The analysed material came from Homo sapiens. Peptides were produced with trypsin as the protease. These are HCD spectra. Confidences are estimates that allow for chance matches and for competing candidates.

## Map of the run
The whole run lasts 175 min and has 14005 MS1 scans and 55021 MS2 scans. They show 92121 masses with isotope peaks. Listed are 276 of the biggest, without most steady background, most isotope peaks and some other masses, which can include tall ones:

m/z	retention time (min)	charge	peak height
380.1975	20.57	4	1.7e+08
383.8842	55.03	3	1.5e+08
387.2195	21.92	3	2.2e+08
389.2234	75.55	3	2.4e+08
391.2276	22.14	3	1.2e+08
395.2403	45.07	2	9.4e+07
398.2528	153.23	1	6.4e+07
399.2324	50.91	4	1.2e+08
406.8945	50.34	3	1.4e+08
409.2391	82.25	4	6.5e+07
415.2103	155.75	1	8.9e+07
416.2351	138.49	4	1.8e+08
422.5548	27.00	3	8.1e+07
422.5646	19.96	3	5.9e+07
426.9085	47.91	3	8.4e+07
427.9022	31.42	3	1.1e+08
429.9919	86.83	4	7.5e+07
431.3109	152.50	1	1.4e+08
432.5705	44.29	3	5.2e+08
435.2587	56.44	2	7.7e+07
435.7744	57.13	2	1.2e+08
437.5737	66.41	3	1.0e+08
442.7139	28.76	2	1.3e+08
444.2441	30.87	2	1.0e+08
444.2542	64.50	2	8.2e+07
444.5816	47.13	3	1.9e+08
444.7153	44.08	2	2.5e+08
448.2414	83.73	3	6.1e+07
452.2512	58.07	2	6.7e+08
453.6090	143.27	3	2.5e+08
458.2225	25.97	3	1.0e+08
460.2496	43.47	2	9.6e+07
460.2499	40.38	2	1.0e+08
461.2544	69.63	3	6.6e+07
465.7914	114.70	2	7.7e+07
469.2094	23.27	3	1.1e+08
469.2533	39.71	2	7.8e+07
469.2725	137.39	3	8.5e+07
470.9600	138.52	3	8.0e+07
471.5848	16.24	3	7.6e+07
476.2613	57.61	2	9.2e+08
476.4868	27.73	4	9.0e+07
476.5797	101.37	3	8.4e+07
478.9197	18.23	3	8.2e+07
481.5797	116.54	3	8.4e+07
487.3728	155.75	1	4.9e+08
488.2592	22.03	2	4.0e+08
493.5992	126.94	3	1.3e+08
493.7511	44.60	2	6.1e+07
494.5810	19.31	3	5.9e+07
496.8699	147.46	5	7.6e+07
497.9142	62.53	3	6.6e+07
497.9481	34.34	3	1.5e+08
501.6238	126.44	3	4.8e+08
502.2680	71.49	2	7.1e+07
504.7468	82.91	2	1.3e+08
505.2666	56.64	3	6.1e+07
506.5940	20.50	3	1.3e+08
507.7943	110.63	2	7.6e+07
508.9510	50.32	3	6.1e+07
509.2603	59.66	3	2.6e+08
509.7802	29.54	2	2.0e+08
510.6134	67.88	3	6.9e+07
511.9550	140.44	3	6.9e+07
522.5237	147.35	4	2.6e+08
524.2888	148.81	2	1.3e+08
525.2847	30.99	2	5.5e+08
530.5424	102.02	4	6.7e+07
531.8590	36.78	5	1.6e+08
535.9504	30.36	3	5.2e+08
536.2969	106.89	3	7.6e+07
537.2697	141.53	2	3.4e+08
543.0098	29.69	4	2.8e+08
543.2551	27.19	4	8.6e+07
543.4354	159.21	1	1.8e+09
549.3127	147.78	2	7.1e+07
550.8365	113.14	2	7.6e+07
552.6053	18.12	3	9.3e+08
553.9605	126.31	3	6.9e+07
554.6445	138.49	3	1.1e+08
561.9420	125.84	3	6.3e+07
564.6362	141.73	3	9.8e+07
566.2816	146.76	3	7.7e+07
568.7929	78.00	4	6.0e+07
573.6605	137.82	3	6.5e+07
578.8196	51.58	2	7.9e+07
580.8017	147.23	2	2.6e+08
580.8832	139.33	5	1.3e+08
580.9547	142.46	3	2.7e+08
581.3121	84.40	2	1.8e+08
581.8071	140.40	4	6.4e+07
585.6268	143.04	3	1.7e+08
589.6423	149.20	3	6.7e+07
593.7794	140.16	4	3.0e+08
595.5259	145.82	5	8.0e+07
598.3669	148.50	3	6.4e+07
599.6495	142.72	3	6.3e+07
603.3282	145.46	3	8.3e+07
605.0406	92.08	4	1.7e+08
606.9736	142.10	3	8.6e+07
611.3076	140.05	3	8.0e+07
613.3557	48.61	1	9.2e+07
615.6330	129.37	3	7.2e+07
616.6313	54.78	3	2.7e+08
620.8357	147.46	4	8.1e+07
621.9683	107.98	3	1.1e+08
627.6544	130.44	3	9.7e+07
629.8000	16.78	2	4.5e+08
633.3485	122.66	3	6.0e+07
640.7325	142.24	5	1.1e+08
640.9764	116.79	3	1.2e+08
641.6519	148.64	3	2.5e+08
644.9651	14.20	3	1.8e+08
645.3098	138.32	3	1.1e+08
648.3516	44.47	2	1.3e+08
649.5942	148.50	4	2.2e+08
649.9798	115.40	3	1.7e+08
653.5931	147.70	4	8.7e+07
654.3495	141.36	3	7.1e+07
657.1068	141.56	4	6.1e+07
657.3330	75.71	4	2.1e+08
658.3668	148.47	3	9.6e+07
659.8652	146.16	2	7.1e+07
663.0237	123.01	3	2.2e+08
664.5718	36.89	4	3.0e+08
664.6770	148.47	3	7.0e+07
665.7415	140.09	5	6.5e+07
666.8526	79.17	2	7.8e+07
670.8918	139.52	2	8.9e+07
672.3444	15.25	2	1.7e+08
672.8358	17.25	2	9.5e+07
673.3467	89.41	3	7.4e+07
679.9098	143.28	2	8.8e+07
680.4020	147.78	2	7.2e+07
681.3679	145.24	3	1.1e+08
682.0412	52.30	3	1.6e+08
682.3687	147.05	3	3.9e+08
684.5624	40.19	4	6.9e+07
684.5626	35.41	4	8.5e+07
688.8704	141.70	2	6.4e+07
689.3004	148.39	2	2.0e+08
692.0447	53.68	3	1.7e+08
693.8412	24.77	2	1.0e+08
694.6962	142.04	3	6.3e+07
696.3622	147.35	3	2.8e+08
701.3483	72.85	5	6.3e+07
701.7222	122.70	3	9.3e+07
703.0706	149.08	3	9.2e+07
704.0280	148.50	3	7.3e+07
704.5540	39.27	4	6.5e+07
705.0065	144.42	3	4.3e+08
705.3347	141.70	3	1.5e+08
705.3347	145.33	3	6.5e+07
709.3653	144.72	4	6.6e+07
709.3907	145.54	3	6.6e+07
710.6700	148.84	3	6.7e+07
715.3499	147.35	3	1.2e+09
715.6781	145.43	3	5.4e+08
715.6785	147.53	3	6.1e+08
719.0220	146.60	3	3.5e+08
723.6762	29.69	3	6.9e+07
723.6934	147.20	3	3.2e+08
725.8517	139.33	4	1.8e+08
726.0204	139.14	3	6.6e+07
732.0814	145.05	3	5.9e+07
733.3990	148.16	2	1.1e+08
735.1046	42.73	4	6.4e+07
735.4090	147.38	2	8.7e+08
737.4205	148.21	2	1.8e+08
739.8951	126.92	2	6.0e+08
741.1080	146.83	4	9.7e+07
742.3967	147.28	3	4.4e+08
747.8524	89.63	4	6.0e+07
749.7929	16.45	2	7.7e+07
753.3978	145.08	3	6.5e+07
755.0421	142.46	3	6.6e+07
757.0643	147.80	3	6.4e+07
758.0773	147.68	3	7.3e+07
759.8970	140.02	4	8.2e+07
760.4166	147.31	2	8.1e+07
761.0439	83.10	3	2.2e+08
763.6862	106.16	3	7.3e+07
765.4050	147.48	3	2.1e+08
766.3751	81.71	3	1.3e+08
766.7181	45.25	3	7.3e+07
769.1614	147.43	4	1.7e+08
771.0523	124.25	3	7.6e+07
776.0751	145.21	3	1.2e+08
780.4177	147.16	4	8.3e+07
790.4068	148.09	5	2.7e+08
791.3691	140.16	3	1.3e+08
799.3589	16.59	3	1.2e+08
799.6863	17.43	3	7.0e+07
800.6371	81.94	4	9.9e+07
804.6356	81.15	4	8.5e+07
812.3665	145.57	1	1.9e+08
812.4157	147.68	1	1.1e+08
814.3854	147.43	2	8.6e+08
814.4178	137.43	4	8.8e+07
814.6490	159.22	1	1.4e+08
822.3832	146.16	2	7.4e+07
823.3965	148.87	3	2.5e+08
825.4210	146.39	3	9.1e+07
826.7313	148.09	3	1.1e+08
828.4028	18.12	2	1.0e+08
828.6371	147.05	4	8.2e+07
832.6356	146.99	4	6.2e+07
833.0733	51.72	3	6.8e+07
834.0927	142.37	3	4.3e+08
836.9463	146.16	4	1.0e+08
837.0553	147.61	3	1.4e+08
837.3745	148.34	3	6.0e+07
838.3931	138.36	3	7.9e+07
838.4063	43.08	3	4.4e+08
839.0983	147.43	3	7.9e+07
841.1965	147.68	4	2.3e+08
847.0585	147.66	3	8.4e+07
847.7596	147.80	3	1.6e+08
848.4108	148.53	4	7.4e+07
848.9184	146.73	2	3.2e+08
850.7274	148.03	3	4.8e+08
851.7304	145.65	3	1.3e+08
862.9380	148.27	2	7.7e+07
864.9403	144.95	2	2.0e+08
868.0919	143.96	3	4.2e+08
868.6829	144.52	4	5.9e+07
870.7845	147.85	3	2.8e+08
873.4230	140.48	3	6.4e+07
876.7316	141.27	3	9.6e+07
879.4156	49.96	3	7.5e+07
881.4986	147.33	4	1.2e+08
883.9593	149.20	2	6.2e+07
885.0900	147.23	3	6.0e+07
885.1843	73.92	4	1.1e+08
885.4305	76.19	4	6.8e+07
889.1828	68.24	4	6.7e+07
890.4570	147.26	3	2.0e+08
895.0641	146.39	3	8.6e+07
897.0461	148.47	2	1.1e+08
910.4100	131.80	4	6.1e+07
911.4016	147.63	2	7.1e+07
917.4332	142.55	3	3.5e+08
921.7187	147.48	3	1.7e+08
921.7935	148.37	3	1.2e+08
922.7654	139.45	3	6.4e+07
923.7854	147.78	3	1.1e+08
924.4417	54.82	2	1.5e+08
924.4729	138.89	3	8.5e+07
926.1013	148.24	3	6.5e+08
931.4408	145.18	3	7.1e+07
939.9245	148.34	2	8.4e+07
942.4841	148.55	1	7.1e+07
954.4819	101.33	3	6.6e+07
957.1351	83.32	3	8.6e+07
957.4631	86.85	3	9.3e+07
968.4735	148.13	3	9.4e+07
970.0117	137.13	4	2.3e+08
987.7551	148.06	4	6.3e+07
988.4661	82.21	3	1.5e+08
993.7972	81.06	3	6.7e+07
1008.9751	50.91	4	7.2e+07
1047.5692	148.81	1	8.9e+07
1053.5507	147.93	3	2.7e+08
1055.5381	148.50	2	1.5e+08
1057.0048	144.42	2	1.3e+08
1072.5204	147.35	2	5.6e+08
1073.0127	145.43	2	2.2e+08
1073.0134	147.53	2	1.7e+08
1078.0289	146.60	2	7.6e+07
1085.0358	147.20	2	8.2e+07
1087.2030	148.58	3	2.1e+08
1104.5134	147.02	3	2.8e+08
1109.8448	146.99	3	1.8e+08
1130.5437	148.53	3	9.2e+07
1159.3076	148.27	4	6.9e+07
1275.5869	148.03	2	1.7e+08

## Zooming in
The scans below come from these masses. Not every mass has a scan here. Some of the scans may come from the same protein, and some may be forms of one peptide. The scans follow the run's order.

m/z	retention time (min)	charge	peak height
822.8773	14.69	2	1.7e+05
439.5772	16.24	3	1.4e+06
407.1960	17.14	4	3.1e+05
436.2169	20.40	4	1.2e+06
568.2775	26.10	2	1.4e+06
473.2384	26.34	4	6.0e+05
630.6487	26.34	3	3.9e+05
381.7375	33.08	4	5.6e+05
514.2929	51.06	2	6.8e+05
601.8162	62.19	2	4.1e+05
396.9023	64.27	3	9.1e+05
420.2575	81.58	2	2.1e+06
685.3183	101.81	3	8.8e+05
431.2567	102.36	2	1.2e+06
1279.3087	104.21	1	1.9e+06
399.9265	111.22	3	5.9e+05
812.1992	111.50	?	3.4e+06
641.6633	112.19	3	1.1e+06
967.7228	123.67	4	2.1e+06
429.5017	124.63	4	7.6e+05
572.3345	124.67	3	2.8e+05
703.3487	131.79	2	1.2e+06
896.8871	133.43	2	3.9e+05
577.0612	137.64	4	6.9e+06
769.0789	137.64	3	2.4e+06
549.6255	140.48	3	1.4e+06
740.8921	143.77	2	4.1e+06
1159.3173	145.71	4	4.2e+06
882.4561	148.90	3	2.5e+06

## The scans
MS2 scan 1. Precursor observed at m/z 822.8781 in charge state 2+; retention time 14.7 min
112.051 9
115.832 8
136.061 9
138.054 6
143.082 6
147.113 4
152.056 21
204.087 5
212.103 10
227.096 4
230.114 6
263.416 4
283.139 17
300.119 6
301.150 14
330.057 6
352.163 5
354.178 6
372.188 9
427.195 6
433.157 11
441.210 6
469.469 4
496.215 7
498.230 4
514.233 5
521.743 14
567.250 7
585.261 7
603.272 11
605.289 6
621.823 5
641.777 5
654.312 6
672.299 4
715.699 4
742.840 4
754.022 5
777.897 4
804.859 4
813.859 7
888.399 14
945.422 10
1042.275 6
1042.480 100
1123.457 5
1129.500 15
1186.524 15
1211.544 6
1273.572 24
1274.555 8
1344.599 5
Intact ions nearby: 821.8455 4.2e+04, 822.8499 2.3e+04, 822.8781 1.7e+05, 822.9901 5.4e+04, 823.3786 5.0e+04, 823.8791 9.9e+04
ID: AASAASGSPGPGEGSAGGEK 99%
Peak annotations: 1042.48 y_12 | 1273.57 y_15 | 283.14 b_4-H2O | 1186.52 y_14 | 1129.50 y_13 | 301.15 b_4 | 888.40 y_10 | 521.74 y_12^2 | 603.27 b_8 | 945.42 y_11 | 212.10 b_3-H2O | 372.19 b_5 | 813.86 precursor-H2O^2 | 585.26 b_8-H2O | 230.11 b_3 | 143.08 b_2 | 605.29 y_7 | 354.18 b_5-H2O | 441.21 b_6-H2O | 1344.60 y_16 | 147.11 y_1 | 742.84 y_18-H2O^2 | 498.23 b_7-H2O

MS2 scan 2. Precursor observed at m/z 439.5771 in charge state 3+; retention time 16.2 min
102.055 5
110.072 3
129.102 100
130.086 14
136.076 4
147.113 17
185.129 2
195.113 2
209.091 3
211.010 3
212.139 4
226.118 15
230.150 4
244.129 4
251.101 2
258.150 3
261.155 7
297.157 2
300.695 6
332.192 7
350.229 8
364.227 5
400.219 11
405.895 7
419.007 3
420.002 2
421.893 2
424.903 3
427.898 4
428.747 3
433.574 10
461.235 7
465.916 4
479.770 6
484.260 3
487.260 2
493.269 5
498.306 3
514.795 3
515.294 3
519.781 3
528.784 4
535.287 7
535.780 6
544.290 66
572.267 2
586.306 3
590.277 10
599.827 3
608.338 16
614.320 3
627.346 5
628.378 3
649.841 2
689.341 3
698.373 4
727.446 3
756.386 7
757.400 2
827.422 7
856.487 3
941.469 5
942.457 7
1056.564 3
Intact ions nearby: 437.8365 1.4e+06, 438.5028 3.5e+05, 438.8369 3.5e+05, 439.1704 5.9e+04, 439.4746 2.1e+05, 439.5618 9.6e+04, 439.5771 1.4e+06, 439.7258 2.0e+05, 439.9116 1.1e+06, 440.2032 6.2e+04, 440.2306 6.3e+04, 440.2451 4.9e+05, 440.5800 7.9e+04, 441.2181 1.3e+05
ID: TKERIVEEANK 99%
Peak annotations: 129.10 y_1-H2O | 544.29 y_9^2 | 147.11 y_1 | 608.34 y_10^2 | 130.09 y_1-NH3 | 590.28 y_5 | 433.57 precursor-H2O^3 | 535.29 y_9-H2O^2 | 332.19 y_3 | 405.90 y_10^3 | 261.16 y_2 | 461.24 y_4 | 479.77 y_8^2 | 535.78 y_9-NH3^2 | 493.27 b_8^2 | 102.06 immonium E | 364.23 b_6^2 | 244.13 y_2-NH3 | 230.15 b_2 | 212.14 b_2-H2O | 528.78 b_9^2 | 498.31 int ERIV | 599.83 y_10-NH3^2 | 856.49 b_7 | 258.15 b_4^2 | 428.75 b_7^2 | 1056.56 b_9 | 484.26 b_8-H2O^2 | 519.78 b_9-H2O^2 | 515.29 b_4 | 689.34 y_6 | 628.38 b_5 | 727.45 b_6 | 572.27 y_5-H2O

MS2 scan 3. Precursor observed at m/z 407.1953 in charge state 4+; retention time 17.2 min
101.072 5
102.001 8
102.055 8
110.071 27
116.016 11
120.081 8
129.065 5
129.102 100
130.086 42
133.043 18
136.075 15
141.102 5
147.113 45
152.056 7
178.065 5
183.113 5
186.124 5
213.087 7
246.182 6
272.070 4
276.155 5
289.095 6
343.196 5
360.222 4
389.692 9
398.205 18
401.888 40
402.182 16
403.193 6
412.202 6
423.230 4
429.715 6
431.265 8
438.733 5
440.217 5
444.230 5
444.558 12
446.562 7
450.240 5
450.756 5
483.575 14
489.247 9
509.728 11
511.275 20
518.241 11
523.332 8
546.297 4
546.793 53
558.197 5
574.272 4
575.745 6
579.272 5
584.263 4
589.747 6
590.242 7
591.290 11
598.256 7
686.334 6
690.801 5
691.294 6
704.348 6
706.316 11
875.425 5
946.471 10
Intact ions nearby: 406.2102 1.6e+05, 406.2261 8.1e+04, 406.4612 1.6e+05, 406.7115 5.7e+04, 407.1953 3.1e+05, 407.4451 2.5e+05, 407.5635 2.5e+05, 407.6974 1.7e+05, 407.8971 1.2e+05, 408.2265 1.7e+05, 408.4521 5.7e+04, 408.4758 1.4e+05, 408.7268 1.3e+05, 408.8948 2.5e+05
ID: C[Carbamidomethyl]QLQRHPDC[Carbamidomethyl]ANVK 99%
Peak annotations: 129.10 y_1-H2O | 147.11 y_1 | 130.09 y_1-NH3 | 110.07 immonium H | 133.04 a_1 | 402.18 b_3 | 706.32 y_6 | 518.24 b_8^2 | 509.73 b_8-NH3^2 | 591.29 y_5 | 489.25 y_12^3 | 431.27 y_4 | 598.26 b_9^2 | 446.56 y_11^3 | 246.18 y_2 | 589.75 b_9-NH3^2 | 412.20 b_6^2 | 403.19 b_6-H2O^2 | 289.10 b_2 | 686.33 b_5 | 690.80 b_11^2 | 101.07 immonium Q | 343.20 y_3-NH3 | 558.20 int PDC[Carbamidomethyl]AN | 272.07 b_2-NH3 | 574.27 y_5-NH3 | 360.22 y_3

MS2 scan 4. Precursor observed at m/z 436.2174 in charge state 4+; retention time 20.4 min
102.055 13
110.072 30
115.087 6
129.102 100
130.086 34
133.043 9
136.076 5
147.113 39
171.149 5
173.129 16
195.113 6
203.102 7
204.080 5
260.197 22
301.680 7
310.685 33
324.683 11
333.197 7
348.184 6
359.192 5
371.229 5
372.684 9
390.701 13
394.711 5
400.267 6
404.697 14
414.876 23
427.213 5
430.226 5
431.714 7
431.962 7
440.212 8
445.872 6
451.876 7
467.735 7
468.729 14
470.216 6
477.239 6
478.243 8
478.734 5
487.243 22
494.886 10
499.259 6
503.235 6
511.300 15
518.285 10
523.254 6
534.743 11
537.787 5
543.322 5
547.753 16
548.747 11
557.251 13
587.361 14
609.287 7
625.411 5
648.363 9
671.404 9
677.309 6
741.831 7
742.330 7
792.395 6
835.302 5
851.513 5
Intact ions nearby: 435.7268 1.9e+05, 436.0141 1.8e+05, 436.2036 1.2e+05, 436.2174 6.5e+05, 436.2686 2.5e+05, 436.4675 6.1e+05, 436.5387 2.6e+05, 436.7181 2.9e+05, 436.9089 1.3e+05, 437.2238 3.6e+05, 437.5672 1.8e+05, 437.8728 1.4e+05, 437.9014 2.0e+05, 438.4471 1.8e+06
ID: IRGPSHC[Carbamidomethyl]AGC[Carbamidomethyl]KEEIK 99%
Peak annotations: 129.10 y_1-H2O | 147.11 y_1 | 130.09 y_1-NH3 | 110.07 immonium H | 260.20 y_2 | 547.75 y_9^2 | 511.30 b_5 | 468.73 b_9^2 | 404.70 b_7^2 | 102.06 immonium E | 324.68 b_6^2 | 548.75 b_10^2 | 494.89 b_13^3 | 518.29 y_4 | 648.36 b_6 | 133.04 immonium C(cam) | 440.21 b_8^2 | 431.71 precursor-H2O^4 | 431.96 precursor-NH3^4 | 467.74 y_8^2 | 742.33 b_13^2 iso1 | 451.88 b_12^3 | 741.83 b_13^2 | 677.31 b_12^2 | 371.23 y_3-H2O

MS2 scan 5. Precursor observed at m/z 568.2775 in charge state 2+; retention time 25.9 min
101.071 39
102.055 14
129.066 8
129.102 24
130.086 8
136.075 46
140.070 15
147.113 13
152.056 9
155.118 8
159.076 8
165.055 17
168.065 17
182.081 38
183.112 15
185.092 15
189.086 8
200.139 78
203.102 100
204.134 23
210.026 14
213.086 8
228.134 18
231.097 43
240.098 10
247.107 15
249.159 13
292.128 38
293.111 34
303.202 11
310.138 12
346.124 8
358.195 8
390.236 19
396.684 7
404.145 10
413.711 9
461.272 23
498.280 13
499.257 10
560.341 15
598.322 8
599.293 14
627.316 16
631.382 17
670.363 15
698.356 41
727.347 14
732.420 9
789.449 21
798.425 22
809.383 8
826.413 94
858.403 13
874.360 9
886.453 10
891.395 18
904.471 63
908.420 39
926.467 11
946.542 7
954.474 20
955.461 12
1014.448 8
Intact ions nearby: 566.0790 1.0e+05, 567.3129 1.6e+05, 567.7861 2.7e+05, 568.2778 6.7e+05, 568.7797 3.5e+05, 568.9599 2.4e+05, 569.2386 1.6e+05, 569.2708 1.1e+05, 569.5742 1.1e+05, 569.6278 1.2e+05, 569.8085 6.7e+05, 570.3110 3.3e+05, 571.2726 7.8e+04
ID: NLNREAQQY 99%
Peak annotations: 826.41 b_7 | 200.14 a_2 | 136.08 immonium Y | 698.36 b_6 | 101.07 immonium Q | 908.42 y_7 | 182.08 y_1 | 292.13 y_2-H2O | 293.11 y_2-NH3 | 798.43 a_7 | 954.47 b_8 | 891.40 y_7-NH3 | 228.13 b_2 | 627.32 b_5 | 670.36 a_6 | 102.06 immonium E | 498.28 b_4 | 310.14 y_2 | 413.71 b_7^2 | 809.38 b_7-NH3

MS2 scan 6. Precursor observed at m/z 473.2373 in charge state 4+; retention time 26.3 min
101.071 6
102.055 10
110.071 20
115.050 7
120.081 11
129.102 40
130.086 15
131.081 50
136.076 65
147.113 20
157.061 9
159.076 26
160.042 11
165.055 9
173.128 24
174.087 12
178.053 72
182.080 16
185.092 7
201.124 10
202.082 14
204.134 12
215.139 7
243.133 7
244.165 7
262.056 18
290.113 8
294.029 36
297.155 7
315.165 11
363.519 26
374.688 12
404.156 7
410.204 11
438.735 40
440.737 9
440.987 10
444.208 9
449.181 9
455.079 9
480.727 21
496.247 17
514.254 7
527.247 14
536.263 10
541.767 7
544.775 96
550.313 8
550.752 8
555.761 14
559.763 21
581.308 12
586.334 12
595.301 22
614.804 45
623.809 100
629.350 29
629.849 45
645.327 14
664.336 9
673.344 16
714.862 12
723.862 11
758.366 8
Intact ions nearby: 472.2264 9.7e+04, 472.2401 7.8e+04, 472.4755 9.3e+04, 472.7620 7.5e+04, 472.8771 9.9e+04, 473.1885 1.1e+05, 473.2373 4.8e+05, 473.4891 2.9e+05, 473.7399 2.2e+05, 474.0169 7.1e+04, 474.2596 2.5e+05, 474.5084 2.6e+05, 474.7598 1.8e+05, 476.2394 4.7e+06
ID: NSLETVGTPDSGRGRSEK 99%
Peak annotations: 623.81 y_12^2 | 544.78 y_10^2 | 614.80 y_12-H2O^2 | 129.10 y_1-H2O | 438.74 y_8^2 | 363.52 y_10^3 | 595.30 y_11^2 | 147.11 y_1 | 496.25 y_9^2 | 673.34 y_13^2 | 130.09 y_1-NH3 | 527.25 b_5-H2O | 202.08 b_2 | 174.09 a_2 | 714.86 y_14-H2O^2 | 315.17 b_3 | 723.86 y_14^2 | 536.26 y_10-NH3^2 | 102.06 immonium E | 444.21 b_4 | 664.34 y_13-H2O^2 | 297.16 b_3-H2O

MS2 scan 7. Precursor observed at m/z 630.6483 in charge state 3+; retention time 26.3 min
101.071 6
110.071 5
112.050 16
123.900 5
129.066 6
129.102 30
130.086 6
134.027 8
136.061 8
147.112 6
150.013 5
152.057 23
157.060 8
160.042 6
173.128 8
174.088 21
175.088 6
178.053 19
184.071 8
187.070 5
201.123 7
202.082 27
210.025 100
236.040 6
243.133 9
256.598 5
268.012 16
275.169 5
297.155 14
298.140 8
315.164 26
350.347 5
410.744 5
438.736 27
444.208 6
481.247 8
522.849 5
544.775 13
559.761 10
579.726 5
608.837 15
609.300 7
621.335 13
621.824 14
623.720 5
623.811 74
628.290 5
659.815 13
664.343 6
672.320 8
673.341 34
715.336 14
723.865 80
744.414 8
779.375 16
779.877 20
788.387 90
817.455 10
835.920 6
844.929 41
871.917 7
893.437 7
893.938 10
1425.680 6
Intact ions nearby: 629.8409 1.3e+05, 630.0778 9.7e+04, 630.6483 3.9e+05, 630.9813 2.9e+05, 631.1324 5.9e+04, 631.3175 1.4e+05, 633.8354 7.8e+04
The same neutral mass as scan 6, in a different charge state and at about the same time. The peaks in common include scan 6's b_3, b_4, y_1, y_8^2, y_10^2, y_12^2, y_13^2 and y_14^2.
ID: NSLETVGTPDSGRGRSEK 90%
Peak annotations: 788.39 y_15^2 | 723.87 y_14^2 | 623.81 y_12^2 | 844.93 y_16^2 | 673.34 y_13^2 | 129.10 y_1-H2O | 202.08 b_2 | 438.74 y_8^2 | 315.16 b_3 | 174.09 a_2 | 779.88 y_15-NH3^2 | 779.38 y_15-H2O^2 | 297.16 b_3-H2O | 544.78 y_10^2 | 243.13 int LE | 184.07 b_2-H2O | 298.14 b_3-NH3 | 173.13 int SL-CO | 201.12 int SL | 444.21 b_4 | 835.92 y_16-H2O^2 | 664.34 y_13-H2O^2 | 130.09 y_1-NH3 | 147.11 y_1

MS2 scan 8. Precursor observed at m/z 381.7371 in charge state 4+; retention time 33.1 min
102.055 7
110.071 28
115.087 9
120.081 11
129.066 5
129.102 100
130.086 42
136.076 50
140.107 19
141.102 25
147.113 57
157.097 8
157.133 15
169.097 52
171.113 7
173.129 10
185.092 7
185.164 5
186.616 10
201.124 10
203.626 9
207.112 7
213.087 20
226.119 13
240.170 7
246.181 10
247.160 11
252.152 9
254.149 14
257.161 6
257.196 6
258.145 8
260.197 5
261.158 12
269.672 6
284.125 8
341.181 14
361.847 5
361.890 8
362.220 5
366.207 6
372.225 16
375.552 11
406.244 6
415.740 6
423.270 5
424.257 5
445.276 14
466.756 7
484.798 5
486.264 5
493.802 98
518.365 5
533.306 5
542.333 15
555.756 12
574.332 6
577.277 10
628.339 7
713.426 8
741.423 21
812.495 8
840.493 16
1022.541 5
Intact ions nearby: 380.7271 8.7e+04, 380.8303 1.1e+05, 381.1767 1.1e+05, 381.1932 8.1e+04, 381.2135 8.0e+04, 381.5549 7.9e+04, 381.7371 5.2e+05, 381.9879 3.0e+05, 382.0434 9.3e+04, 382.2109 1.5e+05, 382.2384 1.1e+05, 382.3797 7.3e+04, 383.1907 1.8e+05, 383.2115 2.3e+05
ID: KKPSPPTRSVSLVK 90%
Peak annotations: 129.10 b_2^2 | 493.80 y_9^2 | 147.11 y_1 | 130.09 y_1-NH3 | 542.33 y_10^2 | 445.28 y_8^2 | 261.16 b_5-NH3^2 | 201.12 int SL | 173.13 int SL-CO | 246.18 y_2 | 157.10 int PS-CO | 361.89 y_10^3 | 628.34 int PTRSVS | 240.17 b_2-NH3 | 185.09 int PS | 257.20 b_2 | 574.33 b_11-H2O^2 | 269.67 b_5^2 | 484.80 y_9-H2O^2 | 423.27 b_4-H2O | 424.26 b_4-NH3

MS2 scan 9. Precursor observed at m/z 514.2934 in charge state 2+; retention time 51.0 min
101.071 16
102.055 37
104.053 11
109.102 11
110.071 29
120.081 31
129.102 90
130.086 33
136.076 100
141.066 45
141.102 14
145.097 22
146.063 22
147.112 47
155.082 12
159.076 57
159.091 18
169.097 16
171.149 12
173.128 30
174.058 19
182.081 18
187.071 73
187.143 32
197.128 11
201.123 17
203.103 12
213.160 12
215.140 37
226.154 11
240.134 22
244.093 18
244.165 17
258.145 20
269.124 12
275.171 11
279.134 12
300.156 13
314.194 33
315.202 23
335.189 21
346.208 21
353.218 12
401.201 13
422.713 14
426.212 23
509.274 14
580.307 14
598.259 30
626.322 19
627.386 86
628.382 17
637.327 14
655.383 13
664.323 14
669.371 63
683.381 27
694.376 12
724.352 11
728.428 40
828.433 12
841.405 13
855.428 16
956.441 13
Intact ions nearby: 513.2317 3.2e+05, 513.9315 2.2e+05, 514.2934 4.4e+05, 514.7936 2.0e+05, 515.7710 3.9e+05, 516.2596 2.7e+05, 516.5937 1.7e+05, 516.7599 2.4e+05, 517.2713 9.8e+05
ID: GEITPAAIQK 98%
Peak annotations: 129.10 y_1-H2O | 627.39 y_6 | 187.07 b_2 | 159.08 a_2 | 147.11 y_1 | 728.43 y_7 | 102.06 immonium E | 314.19 y_6^2 | 130.09 y_1-NH3 | 240.13 int PAA | 258.15 y_2-NH3 | 101.07 immonium Q | 401.20 b_4 | 300.16 b_3 | 353.22 int PAAI | 275.17 y_2

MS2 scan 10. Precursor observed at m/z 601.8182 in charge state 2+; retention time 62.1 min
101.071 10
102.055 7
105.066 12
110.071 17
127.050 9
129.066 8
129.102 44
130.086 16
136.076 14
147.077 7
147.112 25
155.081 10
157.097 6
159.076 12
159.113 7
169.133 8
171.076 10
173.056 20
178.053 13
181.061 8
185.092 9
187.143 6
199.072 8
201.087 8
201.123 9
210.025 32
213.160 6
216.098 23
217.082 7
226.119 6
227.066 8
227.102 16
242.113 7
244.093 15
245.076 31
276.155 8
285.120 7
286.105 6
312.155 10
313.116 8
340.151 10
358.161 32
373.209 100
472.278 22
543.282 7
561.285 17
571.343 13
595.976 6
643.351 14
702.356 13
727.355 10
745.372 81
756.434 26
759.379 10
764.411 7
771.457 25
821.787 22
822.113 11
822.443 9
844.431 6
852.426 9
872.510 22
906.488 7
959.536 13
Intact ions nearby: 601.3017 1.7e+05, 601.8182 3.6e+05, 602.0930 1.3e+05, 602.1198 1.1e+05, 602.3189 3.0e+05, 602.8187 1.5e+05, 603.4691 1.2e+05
ID: GDASTSLVVPEK 99%
Peak annotations: 373.21 y_3 | 129.10 y_1-H2O | 147.11 y_1 | 771.46 y_7 | 216.10 a_3 | 472.28 y_4 | 872.51 y_8 | 173.06 b_2 | 130.09 y_1-NH3 | 244.09 b_3 | 959.54 y_9 | 571.34 y_5 | 276.16 y_2 | 313.12 b_4-H2O | 102.06 immonium E

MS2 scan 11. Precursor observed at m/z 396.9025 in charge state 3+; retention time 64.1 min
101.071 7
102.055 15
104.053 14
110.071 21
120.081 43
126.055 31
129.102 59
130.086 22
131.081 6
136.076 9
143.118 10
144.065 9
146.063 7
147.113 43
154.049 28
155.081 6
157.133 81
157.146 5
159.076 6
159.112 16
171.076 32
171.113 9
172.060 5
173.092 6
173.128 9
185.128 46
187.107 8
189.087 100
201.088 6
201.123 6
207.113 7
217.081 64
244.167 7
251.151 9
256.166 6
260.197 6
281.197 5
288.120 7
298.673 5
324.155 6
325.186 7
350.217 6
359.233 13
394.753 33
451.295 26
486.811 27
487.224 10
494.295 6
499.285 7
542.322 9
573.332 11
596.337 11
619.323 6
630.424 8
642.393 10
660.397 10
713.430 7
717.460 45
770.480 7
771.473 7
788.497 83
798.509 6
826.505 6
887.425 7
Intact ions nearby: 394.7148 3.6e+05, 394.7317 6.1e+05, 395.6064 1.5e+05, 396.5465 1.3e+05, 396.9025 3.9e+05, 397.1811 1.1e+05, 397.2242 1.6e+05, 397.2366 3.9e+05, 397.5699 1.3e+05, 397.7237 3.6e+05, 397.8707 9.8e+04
ID: SEALASTRILK 99%
Peak annotations: 189.09 a_2 | 788.50 y_7 | 157.13 int AL-CO | 217.08 b_2 | 129.10 y_1-H2O | 185.13 int AL | 717.46 y_6 | 147.11 y_1 | 394.75 y_7^2 | 486.81 y_9^2 | 451.30 y_8^2 | 130.09 y_1-NH3 | 102.06 immonium E | 359.23 y_6^2 | 542.32 y_10-H2O^2 | 630.42 y_5 | 288.12 b_3 | 770.48 y_7-H2O | 771.47 y_7-NH3 | 173.09 int EA-CO | 260.20 y_2 | 159.08 int AS | 256.17 int ALA | 131.08 int AS-CO | 201.09 int EA

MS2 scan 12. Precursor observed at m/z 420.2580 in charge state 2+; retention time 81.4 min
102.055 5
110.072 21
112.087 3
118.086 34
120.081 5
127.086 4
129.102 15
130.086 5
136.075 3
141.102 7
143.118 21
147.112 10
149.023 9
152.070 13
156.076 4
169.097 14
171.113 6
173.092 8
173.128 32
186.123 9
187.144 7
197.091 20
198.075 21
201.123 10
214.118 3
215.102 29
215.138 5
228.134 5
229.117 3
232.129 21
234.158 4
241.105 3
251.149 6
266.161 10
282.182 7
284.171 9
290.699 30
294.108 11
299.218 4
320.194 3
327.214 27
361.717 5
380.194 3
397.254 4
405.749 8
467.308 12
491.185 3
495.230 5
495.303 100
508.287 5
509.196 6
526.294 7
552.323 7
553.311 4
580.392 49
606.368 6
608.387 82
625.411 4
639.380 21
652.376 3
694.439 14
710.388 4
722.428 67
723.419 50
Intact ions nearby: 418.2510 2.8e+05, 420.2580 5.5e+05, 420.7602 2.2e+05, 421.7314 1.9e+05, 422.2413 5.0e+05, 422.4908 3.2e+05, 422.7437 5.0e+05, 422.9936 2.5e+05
ID: GIRPAINV 95%
Peak annotations: 495.30 b_5 | 608.39 b_6 | 722.43 b_7 | 580.39 a_6 | 118.09 y_1 | 215.10 y_2-NH3 | 327.21 b_3 | 232.13 y_2 | 143.12 a_2 | 169.10 int PA | 694.44 a_7 | 467.31 a_5 | 141.10 int PA-CO | 282.18 int PAI | 171.11 b_2 | 361.72 b_7^2 | 228.13 int IN | 299.22 a_3 | 112.09 immonium R-NH3 | 214.12 y_2-H2O | 652.38 y_6-NH3

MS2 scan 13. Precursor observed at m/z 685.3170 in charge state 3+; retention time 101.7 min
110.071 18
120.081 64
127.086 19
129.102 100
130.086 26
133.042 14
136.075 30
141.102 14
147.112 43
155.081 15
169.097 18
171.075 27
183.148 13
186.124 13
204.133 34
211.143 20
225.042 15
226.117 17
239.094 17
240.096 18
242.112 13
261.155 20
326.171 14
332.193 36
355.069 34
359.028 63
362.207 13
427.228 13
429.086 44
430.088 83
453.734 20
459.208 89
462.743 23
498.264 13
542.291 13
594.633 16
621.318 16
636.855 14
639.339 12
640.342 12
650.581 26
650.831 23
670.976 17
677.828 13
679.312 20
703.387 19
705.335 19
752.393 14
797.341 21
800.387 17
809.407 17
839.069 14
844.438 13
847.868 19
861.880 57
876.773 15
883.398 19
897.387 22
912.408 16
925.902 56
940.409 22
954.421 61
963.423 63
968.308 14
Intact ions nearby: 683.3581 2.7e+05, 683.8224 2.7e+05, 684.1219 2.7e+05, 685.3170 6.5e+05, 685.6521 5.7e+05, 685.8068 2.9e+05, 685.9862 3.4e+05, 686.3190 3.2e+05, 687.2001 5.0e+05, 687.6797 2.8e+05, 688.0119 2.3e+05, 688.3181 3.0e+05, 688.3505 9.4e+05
ID: C[Pyro-carbamidomethyl]ETC[Carbamidomethyl]DRYISGRVLEAGGK 35%
Peak annotations: 129.10 y_1-H2O | 954.42 b_17^2 | 861.88 b_14^2 | 925.90 b_16^2 | 147.11 y_1 | 332.19 y_4 | 204.13 y_2 | 136.08 immonium Y | 130.09 y_1-NH3 | 897.39 b_15^2 | 679.31 precursor-H2O^3 | 261.16 y_3 | 703.39 y_13^2 | 594.63 y_16^3 | 752.39 y_14-NH3^2 | 968.31 b_7 | 133.04 immonium C(cam) | 186.12 y_2-H2O

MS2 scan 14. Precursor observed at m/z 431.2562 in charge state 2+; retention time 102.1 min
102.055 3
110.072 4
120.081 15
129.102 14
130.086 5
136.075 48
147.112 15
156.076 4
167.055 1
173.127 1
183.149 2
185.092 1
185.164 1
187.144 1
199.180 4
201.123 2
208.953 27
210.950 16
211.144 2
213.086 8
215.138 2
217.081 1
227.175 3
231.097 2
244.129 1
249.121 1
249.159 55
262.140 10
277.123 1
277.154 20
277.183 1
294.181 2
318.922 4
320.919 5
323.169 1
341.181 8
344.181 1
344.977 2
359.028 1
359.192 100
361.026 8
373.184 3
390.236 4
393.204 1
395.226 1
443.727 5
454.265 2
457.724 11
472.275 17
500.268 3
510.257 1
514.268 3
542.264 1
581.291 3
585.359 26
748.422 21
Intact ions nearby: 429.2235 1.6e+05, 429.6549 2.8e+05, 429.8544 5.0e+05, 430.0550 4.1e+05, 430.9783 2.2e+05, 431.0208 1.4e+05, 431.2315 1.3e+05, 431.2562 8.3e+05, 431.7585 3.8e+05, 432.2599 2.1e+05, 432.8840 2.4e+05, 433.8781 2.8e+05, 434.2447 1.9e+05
ID: IYLLPDK 99%
Peak annotations: 359.19 y_3 | 249.16 a_2 | 136.08 immonium Y | 585.36 y_5 | 748.42 y_6 | 277.15 b_2 | 472.28 y_4 | 147.11 y_1 | 129.10 y_1-H2O | 262.14 y_2 | 341.18 y_3-H2O | 213.09 int PD | 130.09 y_1-NH3 | 199.18 int LL-CO | 390.24 b_3 | 227.18 int LL | 454.27 y_4-H2O | 183.15 int LP-CO | 211.14 int LP | 185.09 int PD-CO | 244.13 y_2-H2O

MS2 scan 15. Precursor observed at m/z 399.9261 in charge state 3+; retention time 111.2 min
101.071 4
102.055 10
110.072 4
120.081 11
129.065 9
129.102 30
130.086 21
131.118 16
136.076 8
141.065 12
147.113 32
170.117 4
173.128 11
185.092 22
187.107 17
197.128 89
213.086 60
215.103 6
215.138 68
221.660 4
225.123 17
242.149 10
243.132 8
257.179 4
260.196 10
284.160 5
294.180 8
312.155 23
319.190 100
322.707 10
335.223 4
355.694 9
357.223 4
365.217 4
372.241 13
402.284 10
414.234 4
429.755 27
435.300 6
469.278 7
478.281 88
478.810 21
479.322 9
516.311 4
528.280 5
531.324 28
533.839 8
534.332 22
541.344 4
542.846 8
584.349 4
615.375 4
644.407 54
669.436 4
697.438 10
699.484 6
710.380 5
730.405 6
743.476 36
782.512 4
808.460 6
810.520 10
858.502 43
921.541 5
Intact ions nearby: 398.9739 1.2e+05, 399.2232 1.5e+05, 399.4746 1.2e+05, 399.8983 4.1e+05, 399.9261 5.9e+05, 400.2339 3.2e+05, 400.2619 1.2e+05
ID: LQSGIGRLILK 99%
Peak annotations: 147.11 y_1 | 129.10 y_1-H2O | 312.16 b_3-NH3 | 534.33 y_10-NH3^2 | 130.09 y_1-NH3 | 225.12 b_2-NH3 | 242.15 b_2 | 260.20 y_2 | 533.84 y_10-H2O^2 | 542.85 y_10^2 | 699.48 y_6 | 435.30 y_8^2 | 808.46 b_8-NH3 | 101.07 immonium Q
Likely interfering peptide: ELPDVLERVK/3 at m/z 399.90, with 243.13 b_2 | 402.28 y_3 | 531.32 y_4 | 644.41 y_5 | 743.48 y_6 | 858.50 y_7

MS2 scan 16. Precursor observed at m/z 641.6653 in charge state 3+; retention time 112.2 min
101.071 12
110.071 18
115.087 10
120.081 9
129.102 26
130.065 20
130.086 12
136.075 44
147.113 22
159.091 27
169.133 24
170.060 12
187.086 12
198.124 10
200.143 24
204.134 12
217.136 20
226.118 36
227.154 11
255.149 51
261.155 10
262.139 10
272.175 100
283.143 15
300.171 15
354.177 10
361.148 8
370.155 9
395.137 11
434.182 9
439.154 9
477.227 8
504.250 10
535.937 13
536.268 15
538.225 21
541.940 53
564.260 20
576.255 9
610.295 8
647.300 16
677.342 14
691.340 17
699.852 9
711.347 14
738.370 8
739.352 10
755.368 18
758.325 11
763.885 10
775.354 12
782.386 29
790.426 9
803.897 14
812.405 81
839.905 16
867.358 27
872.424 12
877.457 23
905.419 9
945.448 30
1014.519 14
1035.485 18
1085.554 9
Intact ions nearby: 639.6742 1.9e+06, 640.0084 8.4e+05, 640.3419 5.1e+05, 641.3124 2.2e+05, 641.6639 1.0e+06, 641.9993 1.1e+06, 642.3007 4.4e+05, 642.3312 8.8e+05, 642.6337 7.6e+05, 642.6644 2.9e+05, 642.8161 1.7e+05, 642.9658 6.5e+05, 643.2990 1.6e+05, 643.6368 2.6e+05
ID: WLPQQNAAHSLLSTNDK 90%
Peak annotations: 272.18 a_2 | 812.41 y_15^2 | 541.94 y_15^3 | 159.09 immonium W | 129.10 y_1-H2O | 877.46 y_8 | 147.11 y_1 | 564.26 y_5 | 755.37 y_14-NH3^2 | 110.07 immonium H | 691.34 y_13-NH3^2 | 300.17 b_2 | 803.90 y_15-NH3^2 | 1014.52 y_9 | 677.34 y_6 | 101.07 immonium Q | 130.09 y_1-NH3 | 262.14 y_2 | 354.18 int PQQ | 763.89 y_14^2 | 699.85 y_13^2 | 790.43 y_7 | 1085.55 y_10 | 610.30 int PQQNAA | 477.23 y_4
Likely interfering peptide: DHADVSNQLYAC[Carbamidomethyl]YAIGK/3 at m/z 642.30, with 204.13 y_2 | 439.15 b_4 | 538.23 b_5 | 711.35 y_6 | 782.39 y_7 | 867.36 b_8 | 945.45 y_8

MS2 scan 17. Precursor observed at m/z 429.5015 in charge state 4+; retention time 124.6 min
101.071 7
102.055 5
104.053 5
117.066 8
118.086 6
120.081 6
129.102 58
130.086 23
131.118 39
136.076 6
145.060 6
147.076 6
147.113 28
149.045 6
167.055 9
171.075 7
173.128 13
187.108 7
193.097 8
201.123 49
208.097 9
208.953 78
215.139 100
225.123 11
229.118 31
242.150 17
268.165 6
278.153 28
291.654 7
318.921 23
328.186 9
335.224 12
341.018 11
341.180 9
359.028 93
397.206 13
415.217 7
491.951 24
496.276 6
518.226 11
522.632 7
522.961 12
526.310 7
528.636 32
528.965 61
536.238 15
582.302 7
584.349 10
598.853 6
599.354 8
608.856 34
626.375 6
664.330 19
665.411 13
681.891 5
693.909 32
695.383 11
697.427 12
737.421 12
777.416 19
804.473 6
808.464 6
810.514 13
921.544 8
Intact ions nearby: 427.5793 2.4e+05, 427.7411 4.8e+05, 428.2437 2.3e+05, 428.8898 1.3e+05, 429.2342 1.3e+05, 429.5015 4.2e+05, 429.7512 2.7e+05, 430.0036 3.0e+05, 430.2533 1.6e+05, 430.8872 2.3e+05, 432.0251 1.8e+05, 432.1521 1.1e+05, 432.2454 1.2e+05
Compared with scan 15, this peptide measures about 517.22 Da heavier. Recurring here: that scan's b_2 and y_1. Moved by the same mass, divided by the ion's charge: that scan's y_2 to 777.42 (y_6 here), y_8^2 to 693.91 (y_12^2 here).
ID: LQSGIGRLILKEEMK 99%
Peak annotations: 129.10 y_1-H2O | 608.86 y_10^2 | 693.91 y_12^2 | 278.15 y_2 | 147.11 y_1 | 491.95 y_13^3 | 130.09 y_1-NH3 | 664.33 y_5 | 777.42 y_6 | 242.15 b_2 | 536.24 y_4 | 737.42 y_13^2 | 518.23 y_4-H2O | 695.38 b_7-NH3 | 225.12 b_2-NH3 | 921.54 b_9-NH3 | 101.07 immonium Q | 808.46 b_8-NH3 | 104.05 immonium M | 102.06 immonium E

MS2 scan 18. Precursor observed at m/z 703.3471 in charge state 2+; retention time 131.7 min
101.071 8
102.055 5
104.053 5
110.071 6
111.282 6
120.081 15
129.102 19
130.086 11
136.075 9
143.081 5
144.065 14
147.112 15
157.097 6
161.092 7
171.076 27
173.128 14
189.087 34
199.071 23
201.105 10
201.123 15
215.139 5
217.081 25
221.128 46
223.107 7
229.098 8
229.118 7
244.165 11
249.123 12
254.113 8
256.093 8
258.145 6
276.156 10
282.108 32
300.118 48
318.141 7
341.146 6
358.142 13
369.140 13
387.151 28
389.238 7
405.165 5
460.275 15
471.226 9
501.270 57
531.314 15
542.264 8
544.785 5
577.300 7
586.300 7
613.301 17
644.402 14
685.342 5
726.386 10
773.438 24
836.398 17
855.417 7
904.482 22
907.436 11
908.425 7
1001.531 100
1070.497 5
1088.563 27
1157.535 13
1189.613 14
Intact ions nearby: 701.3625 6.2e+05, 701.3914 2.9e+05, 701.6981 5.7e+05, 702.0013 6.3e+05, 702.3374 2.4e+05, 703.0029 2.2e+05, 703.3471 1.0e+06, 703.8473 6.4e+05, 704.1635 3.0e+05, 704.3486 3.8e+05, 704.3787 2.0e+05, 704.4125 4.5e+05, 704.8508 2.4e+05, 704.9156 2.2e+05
ID: DTTSPMELAALEK 99%
Peak annotations: 1001.53 y_9 | 501.27 y_9^2 | 300.12 b_3-H2O | 189.09 a_2 | 387.15 b_4-H2O | 1088.56 y_10 | 217.08 b_2 | 773.44 y_7 | 199.07 b_2-H2O | 904.48 y_8 | 129.10 y_1-H2O | 613.30 int PMELAA | 147.11 y_1 | 460.28 y_4 | 531.31 y_5 | 1189.61 y_11 | 644.40 y_6 | 358.14 int PME | 130.09 y_1-NH3 | 201.11 int PM-CO | 276.16 y_2 | 471.23 int PMEL | 542.26 int PMELA | 229.10 int PM | 389.24 y_3 | 586.30 y_11-H2O^2 | 258.15 y_2-H2O | 102.06 immonium E | 544.79 y_10^2 | 104.05 immonium M | 405.17 b_4 | 143.08 int AA

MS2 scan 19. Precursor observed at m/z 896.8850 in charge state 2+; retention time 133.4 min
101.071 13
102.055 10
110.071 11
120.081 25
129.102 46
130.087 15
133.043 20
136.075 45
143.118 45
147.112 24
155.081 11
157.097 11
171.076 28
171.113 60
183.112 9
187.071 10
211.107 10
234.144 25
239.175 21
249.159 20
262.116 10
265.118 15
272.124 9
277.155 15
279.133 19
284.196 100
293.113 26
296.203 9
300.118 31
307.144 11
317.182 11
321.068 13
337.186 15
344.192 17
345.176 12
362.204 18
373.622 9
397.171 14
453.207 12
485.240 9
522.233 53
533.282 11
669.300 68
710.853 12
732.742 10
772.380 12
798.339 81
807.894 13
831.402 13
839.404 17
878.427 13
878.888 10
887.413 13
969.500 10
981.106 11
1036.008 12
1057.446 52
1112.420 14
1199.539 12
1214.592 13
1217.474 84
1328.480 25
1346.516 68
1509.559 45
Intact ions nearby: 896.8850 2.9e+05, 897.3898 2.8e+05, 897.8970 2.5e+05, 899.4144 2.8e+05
ID: GLLYEC[Carbamidomethyl]C[Carbamidomethyl]VEFC[Carbamidomethyl]QSK 99%
Peak annotations: 284.20 b_3 | 1217.47 y_9 | 798.34 y_6 | 1346.52 y_10 | 669.30 y_5 | 171.11 b_2 | 522.23 y_4 | 1057.45 y_8 | 129.10 y_1-H2O | 136.08 immonium Y | 143.12 a_2 | 293.11 int YE | 234.14 y_2 | 120.08 immonium F | 147.11 y_1 | 249.16 int LY-CO | 133.04 immonium C(cam) | 362.20 y_3 | 344.19 y_3-H2O | 130.09 y_1-NH3 | 277.16 int LY | 265.12 int YE-CO | 101.07 immonium Q | 321.07 int C[Carbamidomethyl]C[Carbamidomethyl] | 345.18 y_3-NH3 | 102.06 immonium E

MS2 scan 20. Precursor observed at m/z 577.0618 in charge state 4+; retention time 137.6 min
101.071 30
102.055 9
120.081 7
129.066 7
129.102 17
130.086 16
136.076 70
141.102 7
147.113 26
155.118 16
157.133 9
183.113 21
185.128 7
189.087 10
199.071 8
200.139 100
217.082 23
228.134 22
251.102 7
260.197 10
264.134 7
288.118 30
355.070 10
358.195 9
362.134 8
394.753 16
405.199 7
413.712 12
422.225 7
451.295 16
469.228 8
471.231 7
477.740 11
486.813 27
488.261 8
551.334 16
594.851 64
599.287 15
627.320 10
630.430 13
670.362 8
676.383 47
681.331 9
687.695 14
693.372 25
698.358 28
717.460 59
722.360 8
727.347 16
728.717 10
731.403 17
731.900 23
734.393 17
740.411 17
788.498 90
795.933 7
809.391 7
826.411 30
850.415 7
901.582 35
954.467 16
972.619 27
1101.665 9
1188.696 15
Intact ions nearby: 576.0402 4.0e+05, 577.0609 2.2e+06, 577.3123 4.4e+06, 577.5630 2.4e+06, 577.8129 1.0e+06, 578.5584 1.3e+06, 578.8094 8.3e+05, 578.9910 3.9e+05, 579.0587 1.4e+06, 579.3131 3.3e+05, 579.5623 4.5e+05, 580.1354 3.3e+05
Against scan 11, this peptide measures about 1116.53 Da heavier. Recurring here: that scan's y_1, y_2, y_5, y_6, y_7, y_7^2, y_8^2 and y_9^2.
ID: NLNREAQQYSEALASTRILK 99%
Peak annotations: 200.14 a_2 | 788.50 y_7 | 136.08 immonium Y | 594.85 y_11^2 | 717.46 y_6 | 676.38 y_12^2 | 901.58 y_8 | 826.41 b_7 | 288.12 int SEA | 101.07 immonium Q | 698.36 b_6 | 972.62 y_9 | 486.81 y_9^2 | 147.11 y_1 | 693.37 y_18^3 | 731.90 y_13-NH3^2 | 217.08 int SE | 228.13 b_2 | 129.10 y_1-H2O | 740.41 y_13^2 | 731.40 y_13-H2O^2 | 130.09 y_1-NH3 | 551.33 y_10^2 | 451.30 y_8^2 | 394.75 y_7^2 | 954.47 b_8 | 1188.70 y_11 | 630.43 y_5 | 413.71 b_7^2 | 477.74 b_8^2 | 627.32 b_5 | 189.09 int ST | 260.20 y_2 | 1101.67 y_10 | 102.06 immonium E | 681.33 b_6-NH3 | 157.13 int AL-CO | 670.36 a_6 | 469.23 b_8-NH3^2 | 199.07 int SE-H2O | 795.93 y_14-NH3^2 | 471.23 int NREA | 809.39 b_7-NH3 | 251.10 int YS | 185.13 int AL | 405.20 b_7-NH3^2

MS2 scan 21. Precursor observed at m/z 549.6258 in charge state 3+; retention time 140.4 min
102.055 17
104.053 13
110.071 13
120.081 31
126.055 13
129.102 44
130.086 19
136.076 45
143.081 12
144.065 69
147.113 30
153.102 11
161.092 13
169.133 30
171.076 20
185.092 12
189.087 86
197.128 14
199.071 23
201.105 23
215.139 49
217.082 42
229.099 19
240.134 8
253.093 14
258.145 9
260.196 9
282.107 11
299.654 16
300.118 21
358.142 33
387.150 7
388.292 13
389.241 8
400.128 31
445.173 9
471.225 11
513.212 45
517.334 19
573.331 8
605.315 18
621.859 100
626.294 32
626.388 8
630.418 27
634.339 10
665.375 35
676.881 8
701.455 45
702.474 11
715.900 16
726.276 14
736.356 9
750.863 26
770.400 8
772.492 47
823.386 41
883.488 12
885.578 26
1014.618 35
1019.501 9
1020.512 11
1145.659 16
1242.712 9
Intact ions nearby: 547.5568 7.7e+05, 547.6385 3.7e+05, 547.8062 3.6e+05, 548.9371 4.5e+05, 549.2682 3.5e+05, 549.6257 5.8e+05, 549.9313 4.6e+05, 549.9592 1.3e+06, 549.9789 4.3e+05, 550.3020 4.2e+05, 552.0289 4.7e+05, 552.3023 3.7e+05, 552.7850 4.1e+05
Compared with scan 18, this peptide measures about 241.18 Da heavier. The peaks in common include scan 18's b_2 and y_1. Moved by the same mass: that scan's y_2 to 517.33 (y_4 here), y_3 to 630.42 (y_5 here), y_4 to 701.46 (y_6 here), y_5 to 772.49 (y_7 here), y_6 to 885.58 (y_8 here).
ID: DTTSPMELAALEKIK 99%
Peak annotations: 621.86 y_11^2 | 189.09 a_2 | 772.49 y_7 | 701.46 y_6 | 129.10 y_1-H2O | 217.08 b_2 | 1014.62 y_9 | 665.38 y_12^2 | 358.14 int PME | 147.11 y_1 | 630.42 y_5 | 885.58 y_8 | 201.11 int PM-CO | 199.07 b_2-H2O | 300.12 b_3-H2O | 517.33 y_4 | 229.10 int PM | 130.09 y_1-NH3 | 102.06 immonium E | 715.90 y_13^2 | 1145.66 y_10 | 104.05 immonium M | 388.29 y_3 | 185.09 int SP | 143.08 int AA | 471.23 int PMEL | 445.17 int SPME | 1242.71 y_11 | 260.20 y_2 | 258.15 int EK | 573.33 y_10^2 | 240.13 int EK-H2O | 387.15 b_4-H2O
Likely interfering peptide: DHM[Oxidation]LIPVSMSELEK/3 at m/z 548.94, with 253.09 b_2 | 389.24 y_3 | 400.13 b_3 | 513.21 b_4 | 605.32 y_5 | 626.29 b_5 | 736.36 y_6 | 823.39 y_7 | 1019.50 y_9

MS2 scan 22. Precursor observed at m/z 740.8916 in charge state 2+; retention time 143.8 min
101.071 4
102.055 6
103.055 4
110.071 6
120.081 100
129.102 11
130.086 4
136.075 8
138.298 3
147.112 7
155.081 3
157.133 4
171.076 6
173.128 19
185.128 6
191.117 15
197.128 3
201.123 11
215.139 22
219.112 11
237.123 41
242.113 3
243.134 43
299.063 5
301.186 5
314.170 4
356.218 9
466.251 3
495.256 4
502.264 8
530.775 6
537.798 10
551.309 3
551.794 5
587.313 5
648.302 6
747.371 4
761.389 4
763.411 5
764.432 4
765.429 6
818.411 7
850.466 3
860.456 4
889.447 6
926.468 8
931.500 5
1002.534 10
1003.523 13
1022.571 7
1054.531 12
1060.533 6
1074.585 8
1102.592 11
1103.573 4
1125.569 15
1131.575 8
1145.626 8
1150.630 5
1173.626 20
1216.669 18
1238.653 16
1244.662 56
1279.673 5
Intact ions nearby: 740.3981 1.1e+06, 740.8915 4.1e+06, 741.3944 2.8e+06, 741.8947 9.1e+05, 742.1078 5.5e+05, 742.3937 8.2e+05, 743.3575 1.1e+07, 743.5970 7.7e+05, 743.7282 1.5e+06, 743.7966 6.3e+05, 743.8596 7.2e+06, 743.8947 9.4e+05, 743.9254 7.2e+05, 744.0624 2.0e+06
ID: LELAQYREVAAFA 99%
Peak annotations: 120.08 immonium F | 1244.66 b_11 | 243.13 b_2 | 237.12 y_2 | 215.14 a_2 | 1173.63 b_10 | 1216.67 a_11 | 1238.65 y_11 | 1125.57 y_10 | 1003.52 b_8 | 1054.53 y_9 | 219.11 y_2-H2O | 1102.59 b_9 | 356.22 b_3 | 136.08 immonium Y | 1145.63 a_10 | 926.47 y_8 | 502.26 b_8^2 | 185.13 int LA | 102.06 immonium E | 587.31 b_10^2 | 763.41 y_7 | 551.79 b_9^2 | 101.07 immonium Q | 157.13 int LA-CO | 314.17 int ELA

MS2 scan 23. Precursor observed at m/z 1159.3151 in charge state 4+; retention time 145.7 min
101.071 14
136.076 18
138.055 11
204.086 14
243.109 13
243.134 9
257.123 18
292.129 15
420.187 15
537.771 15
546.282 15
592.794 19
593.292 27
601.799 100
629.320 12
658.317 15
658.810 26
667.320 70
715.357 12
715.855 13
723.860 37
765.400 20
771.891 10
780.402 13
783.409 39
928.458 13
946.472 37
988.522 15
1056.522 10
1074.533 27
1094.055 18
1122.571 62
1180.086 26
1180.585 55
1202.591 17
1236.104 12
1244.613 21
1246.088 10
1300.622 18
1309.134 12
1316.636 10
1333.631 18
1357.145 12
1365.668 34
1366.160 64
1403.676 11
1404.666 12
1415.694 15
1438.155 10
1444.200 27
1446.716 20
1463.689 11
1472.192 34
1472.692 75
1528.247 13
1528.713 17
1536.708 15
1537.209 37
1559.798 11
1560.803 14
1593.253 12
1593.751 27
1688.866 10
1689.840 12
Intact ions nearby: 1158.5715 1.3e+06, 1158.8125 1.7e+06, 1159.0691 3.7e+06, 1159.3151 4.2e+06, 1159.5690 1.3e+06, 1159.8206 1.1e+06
ID: EQQRQIYQQMLLEGGVN[Deamidated]QEDGPDQQQNLTEQFLNRSIQK via the M+2 peak 45% / EQQRQIYQQMLLEGGVNQ[Deamidated]EDGPDQQQNLTEQFLNRSIQK via the M+2 peak 40%
Peak annotations, assuming the first: 601.80 b_9^2 | 1472.69 y_26^2 | 667.32 b_10^2 | 1366.16 y_23^2 | 1122.57 y_19^2 | 1180.59 y_20^2 iso1 | 783.41 b_6 | 723.86 b_11^2 | 946.47 b_7 | 1537.21 y_27^2 | 1444.20 y_25^2 | 593.29 b_9-NH3^2 | 1074.53 b_8 | 1593.75 y_28^2 | 1180.09 y_20^2 | 658.81 b_10-NH3^2 | 1244.61 y_21^2 | 765.40 b_6-H2O | 1446.72 b_11 | 592.79 b_9-H2O^2 | 136.08 immonium Y | 1333.63 b_10 | 1094.06 y_18^2 | 257.12 int QQ | 1202.59 b_9 | 1528.71 y_27-NH3^2 | 420.19 int YQQ | 537.77 b_8^2 | 658.32 b_10-H2O^2 | 292.13 int YQ | 1415.69 y_24^2 | 1560.80 b_12 iso1 | 101.07 immonium Q | 780.40 b_12^2 | 928.46 b_7-H2O | 243.11 int QN | 1236.10 y_21-NH3^2 | 1357.15 y_23-H2O^2 | 1463.69 y_26-H2O^2 | 1559.80 b_12 | 1056.52 b_8-H2O | 771.89 b_12-NH3^2 | 243.13 int LE

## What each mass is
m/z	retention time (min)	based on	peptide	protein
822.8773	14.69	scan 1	AASAASGSPGPGEGSAGGEK	TRIM28
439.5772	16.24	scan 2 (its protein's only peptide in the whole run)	TKERIVEEANK	HMOX2 (rests on one peptide)
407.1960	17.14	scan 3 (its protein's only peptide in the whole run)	C[Carbamidomethyl]QLQRHPDC[Carbamidomethyl]ANVK	TRIP12 (rests on one peptide)
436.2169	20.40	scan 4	IRGPSHC[Carbamidomethyl]AGC[Carbamidomethyl]KEEIK	ABLIM3
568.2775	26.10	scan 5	NLNREAQQY	GLIPR2
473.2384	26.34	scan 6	NSLETVGTPDSGRGRSEK	SYT7
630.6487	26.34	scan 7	NSLETVGTPDSGRGRSEK	SYT7
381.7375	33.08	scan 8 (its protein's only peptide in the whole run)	KKPSPPTRSVSLVK	NHSL2 (rests on one peptide)
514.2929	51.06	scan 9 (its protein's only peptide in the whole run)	GEITPAAIQK	SS18 (rests on one peptide)
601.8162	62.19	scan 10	GDASTSLVVPEK	PACS1
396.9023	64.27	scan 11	SEALASTRILK	GLIPR2
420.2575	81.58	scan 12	GIRPAINV	ATP5F1A
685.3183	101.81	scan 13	C[Pyro-carbamidomethyl]ETC[Carbamidomethyl]DRYISGRVLEAGGK (only a guess)	ABLIM3, if the peptide is right
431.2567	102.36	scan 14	IYLLPDK	SYT7
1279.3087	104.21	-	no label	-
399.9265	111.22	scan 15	LQSGIGRLILK	ABLIM3
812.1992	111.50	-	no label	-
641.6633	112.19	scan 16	WLPQQNAAHSLLSTNDK	PPP2R2C
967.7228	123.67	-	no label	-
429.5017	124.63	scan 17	LQSGIGRLILKEEMK	ABLIM3
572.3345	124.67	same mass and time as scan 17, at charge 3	LQSGIGRLILKEEMK	ABLIM3
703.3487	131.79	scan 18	DTTSPMELAALEK	PACS1
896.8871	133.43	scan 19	GLLYEC[Carbamidomethyl]C[Carbamidomethyl]VEFC[Carbamidomethyl]QSK	WDR47
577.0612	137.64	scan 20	NLNREAQQYSEALASTRILK	GLIPR2
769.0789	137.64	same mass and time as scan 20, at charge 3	NLNREAQQYSEALASTRILK	GLIPR2
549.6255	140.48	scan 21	DTTSPMELAALEKIK	PACS1
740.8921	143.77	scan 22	LELAQYREVAAFA	ATP5F1A
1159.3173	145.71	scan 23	EQQRQIYQQMLLEGGVN[Deamidated]QEDGPDQQQNLTEQFLNRSIQK via the M+2 peak (uncertain)	WDR47
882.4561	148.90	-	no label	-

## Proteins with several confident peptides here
- Scans 4, 15 and 17: 3 peptides of Actin-binding LIM protein 3 (ABLIM3, O94929). These scans cover residues 145-159 and 518-532 of its 683 residues. Scan 13 may belong here too.
- Scans 5, 11 and 20: 3 peptides of Golgi-associated plant pathogenesis-related protein 1 (GLIPR2, Q9H4G4). These scans cover residues 34-53 of its 154 residues.
- Scans 6, 7 and 14: 2 peptides of Synaptotagmin-7 (SYT7, O43581). These scans cover residues 51-68 and 177-183 of its 403 residues.
- Scans 10, 18 and 21: 3 peptides of Phosphofurin acidic cluster sorting protein 1 (PACS1, Q6VY07). These scans cover residues 427-441 and 467-478 of its 963 residues.
- Scans 12 and 22: 2 peptides of ATP synthase F(1) complex subunit alpha, mitochondrial (ATP5F1A, P25705). These scans cover residues 403-410 and 435-447 of its 553 residues.
- Scans 19 and 23: 2 peptides of WD repeat-containing protein 47 (WDR47, O94967). These scans cover residues 201-214 and 444-482 of its 919 residues.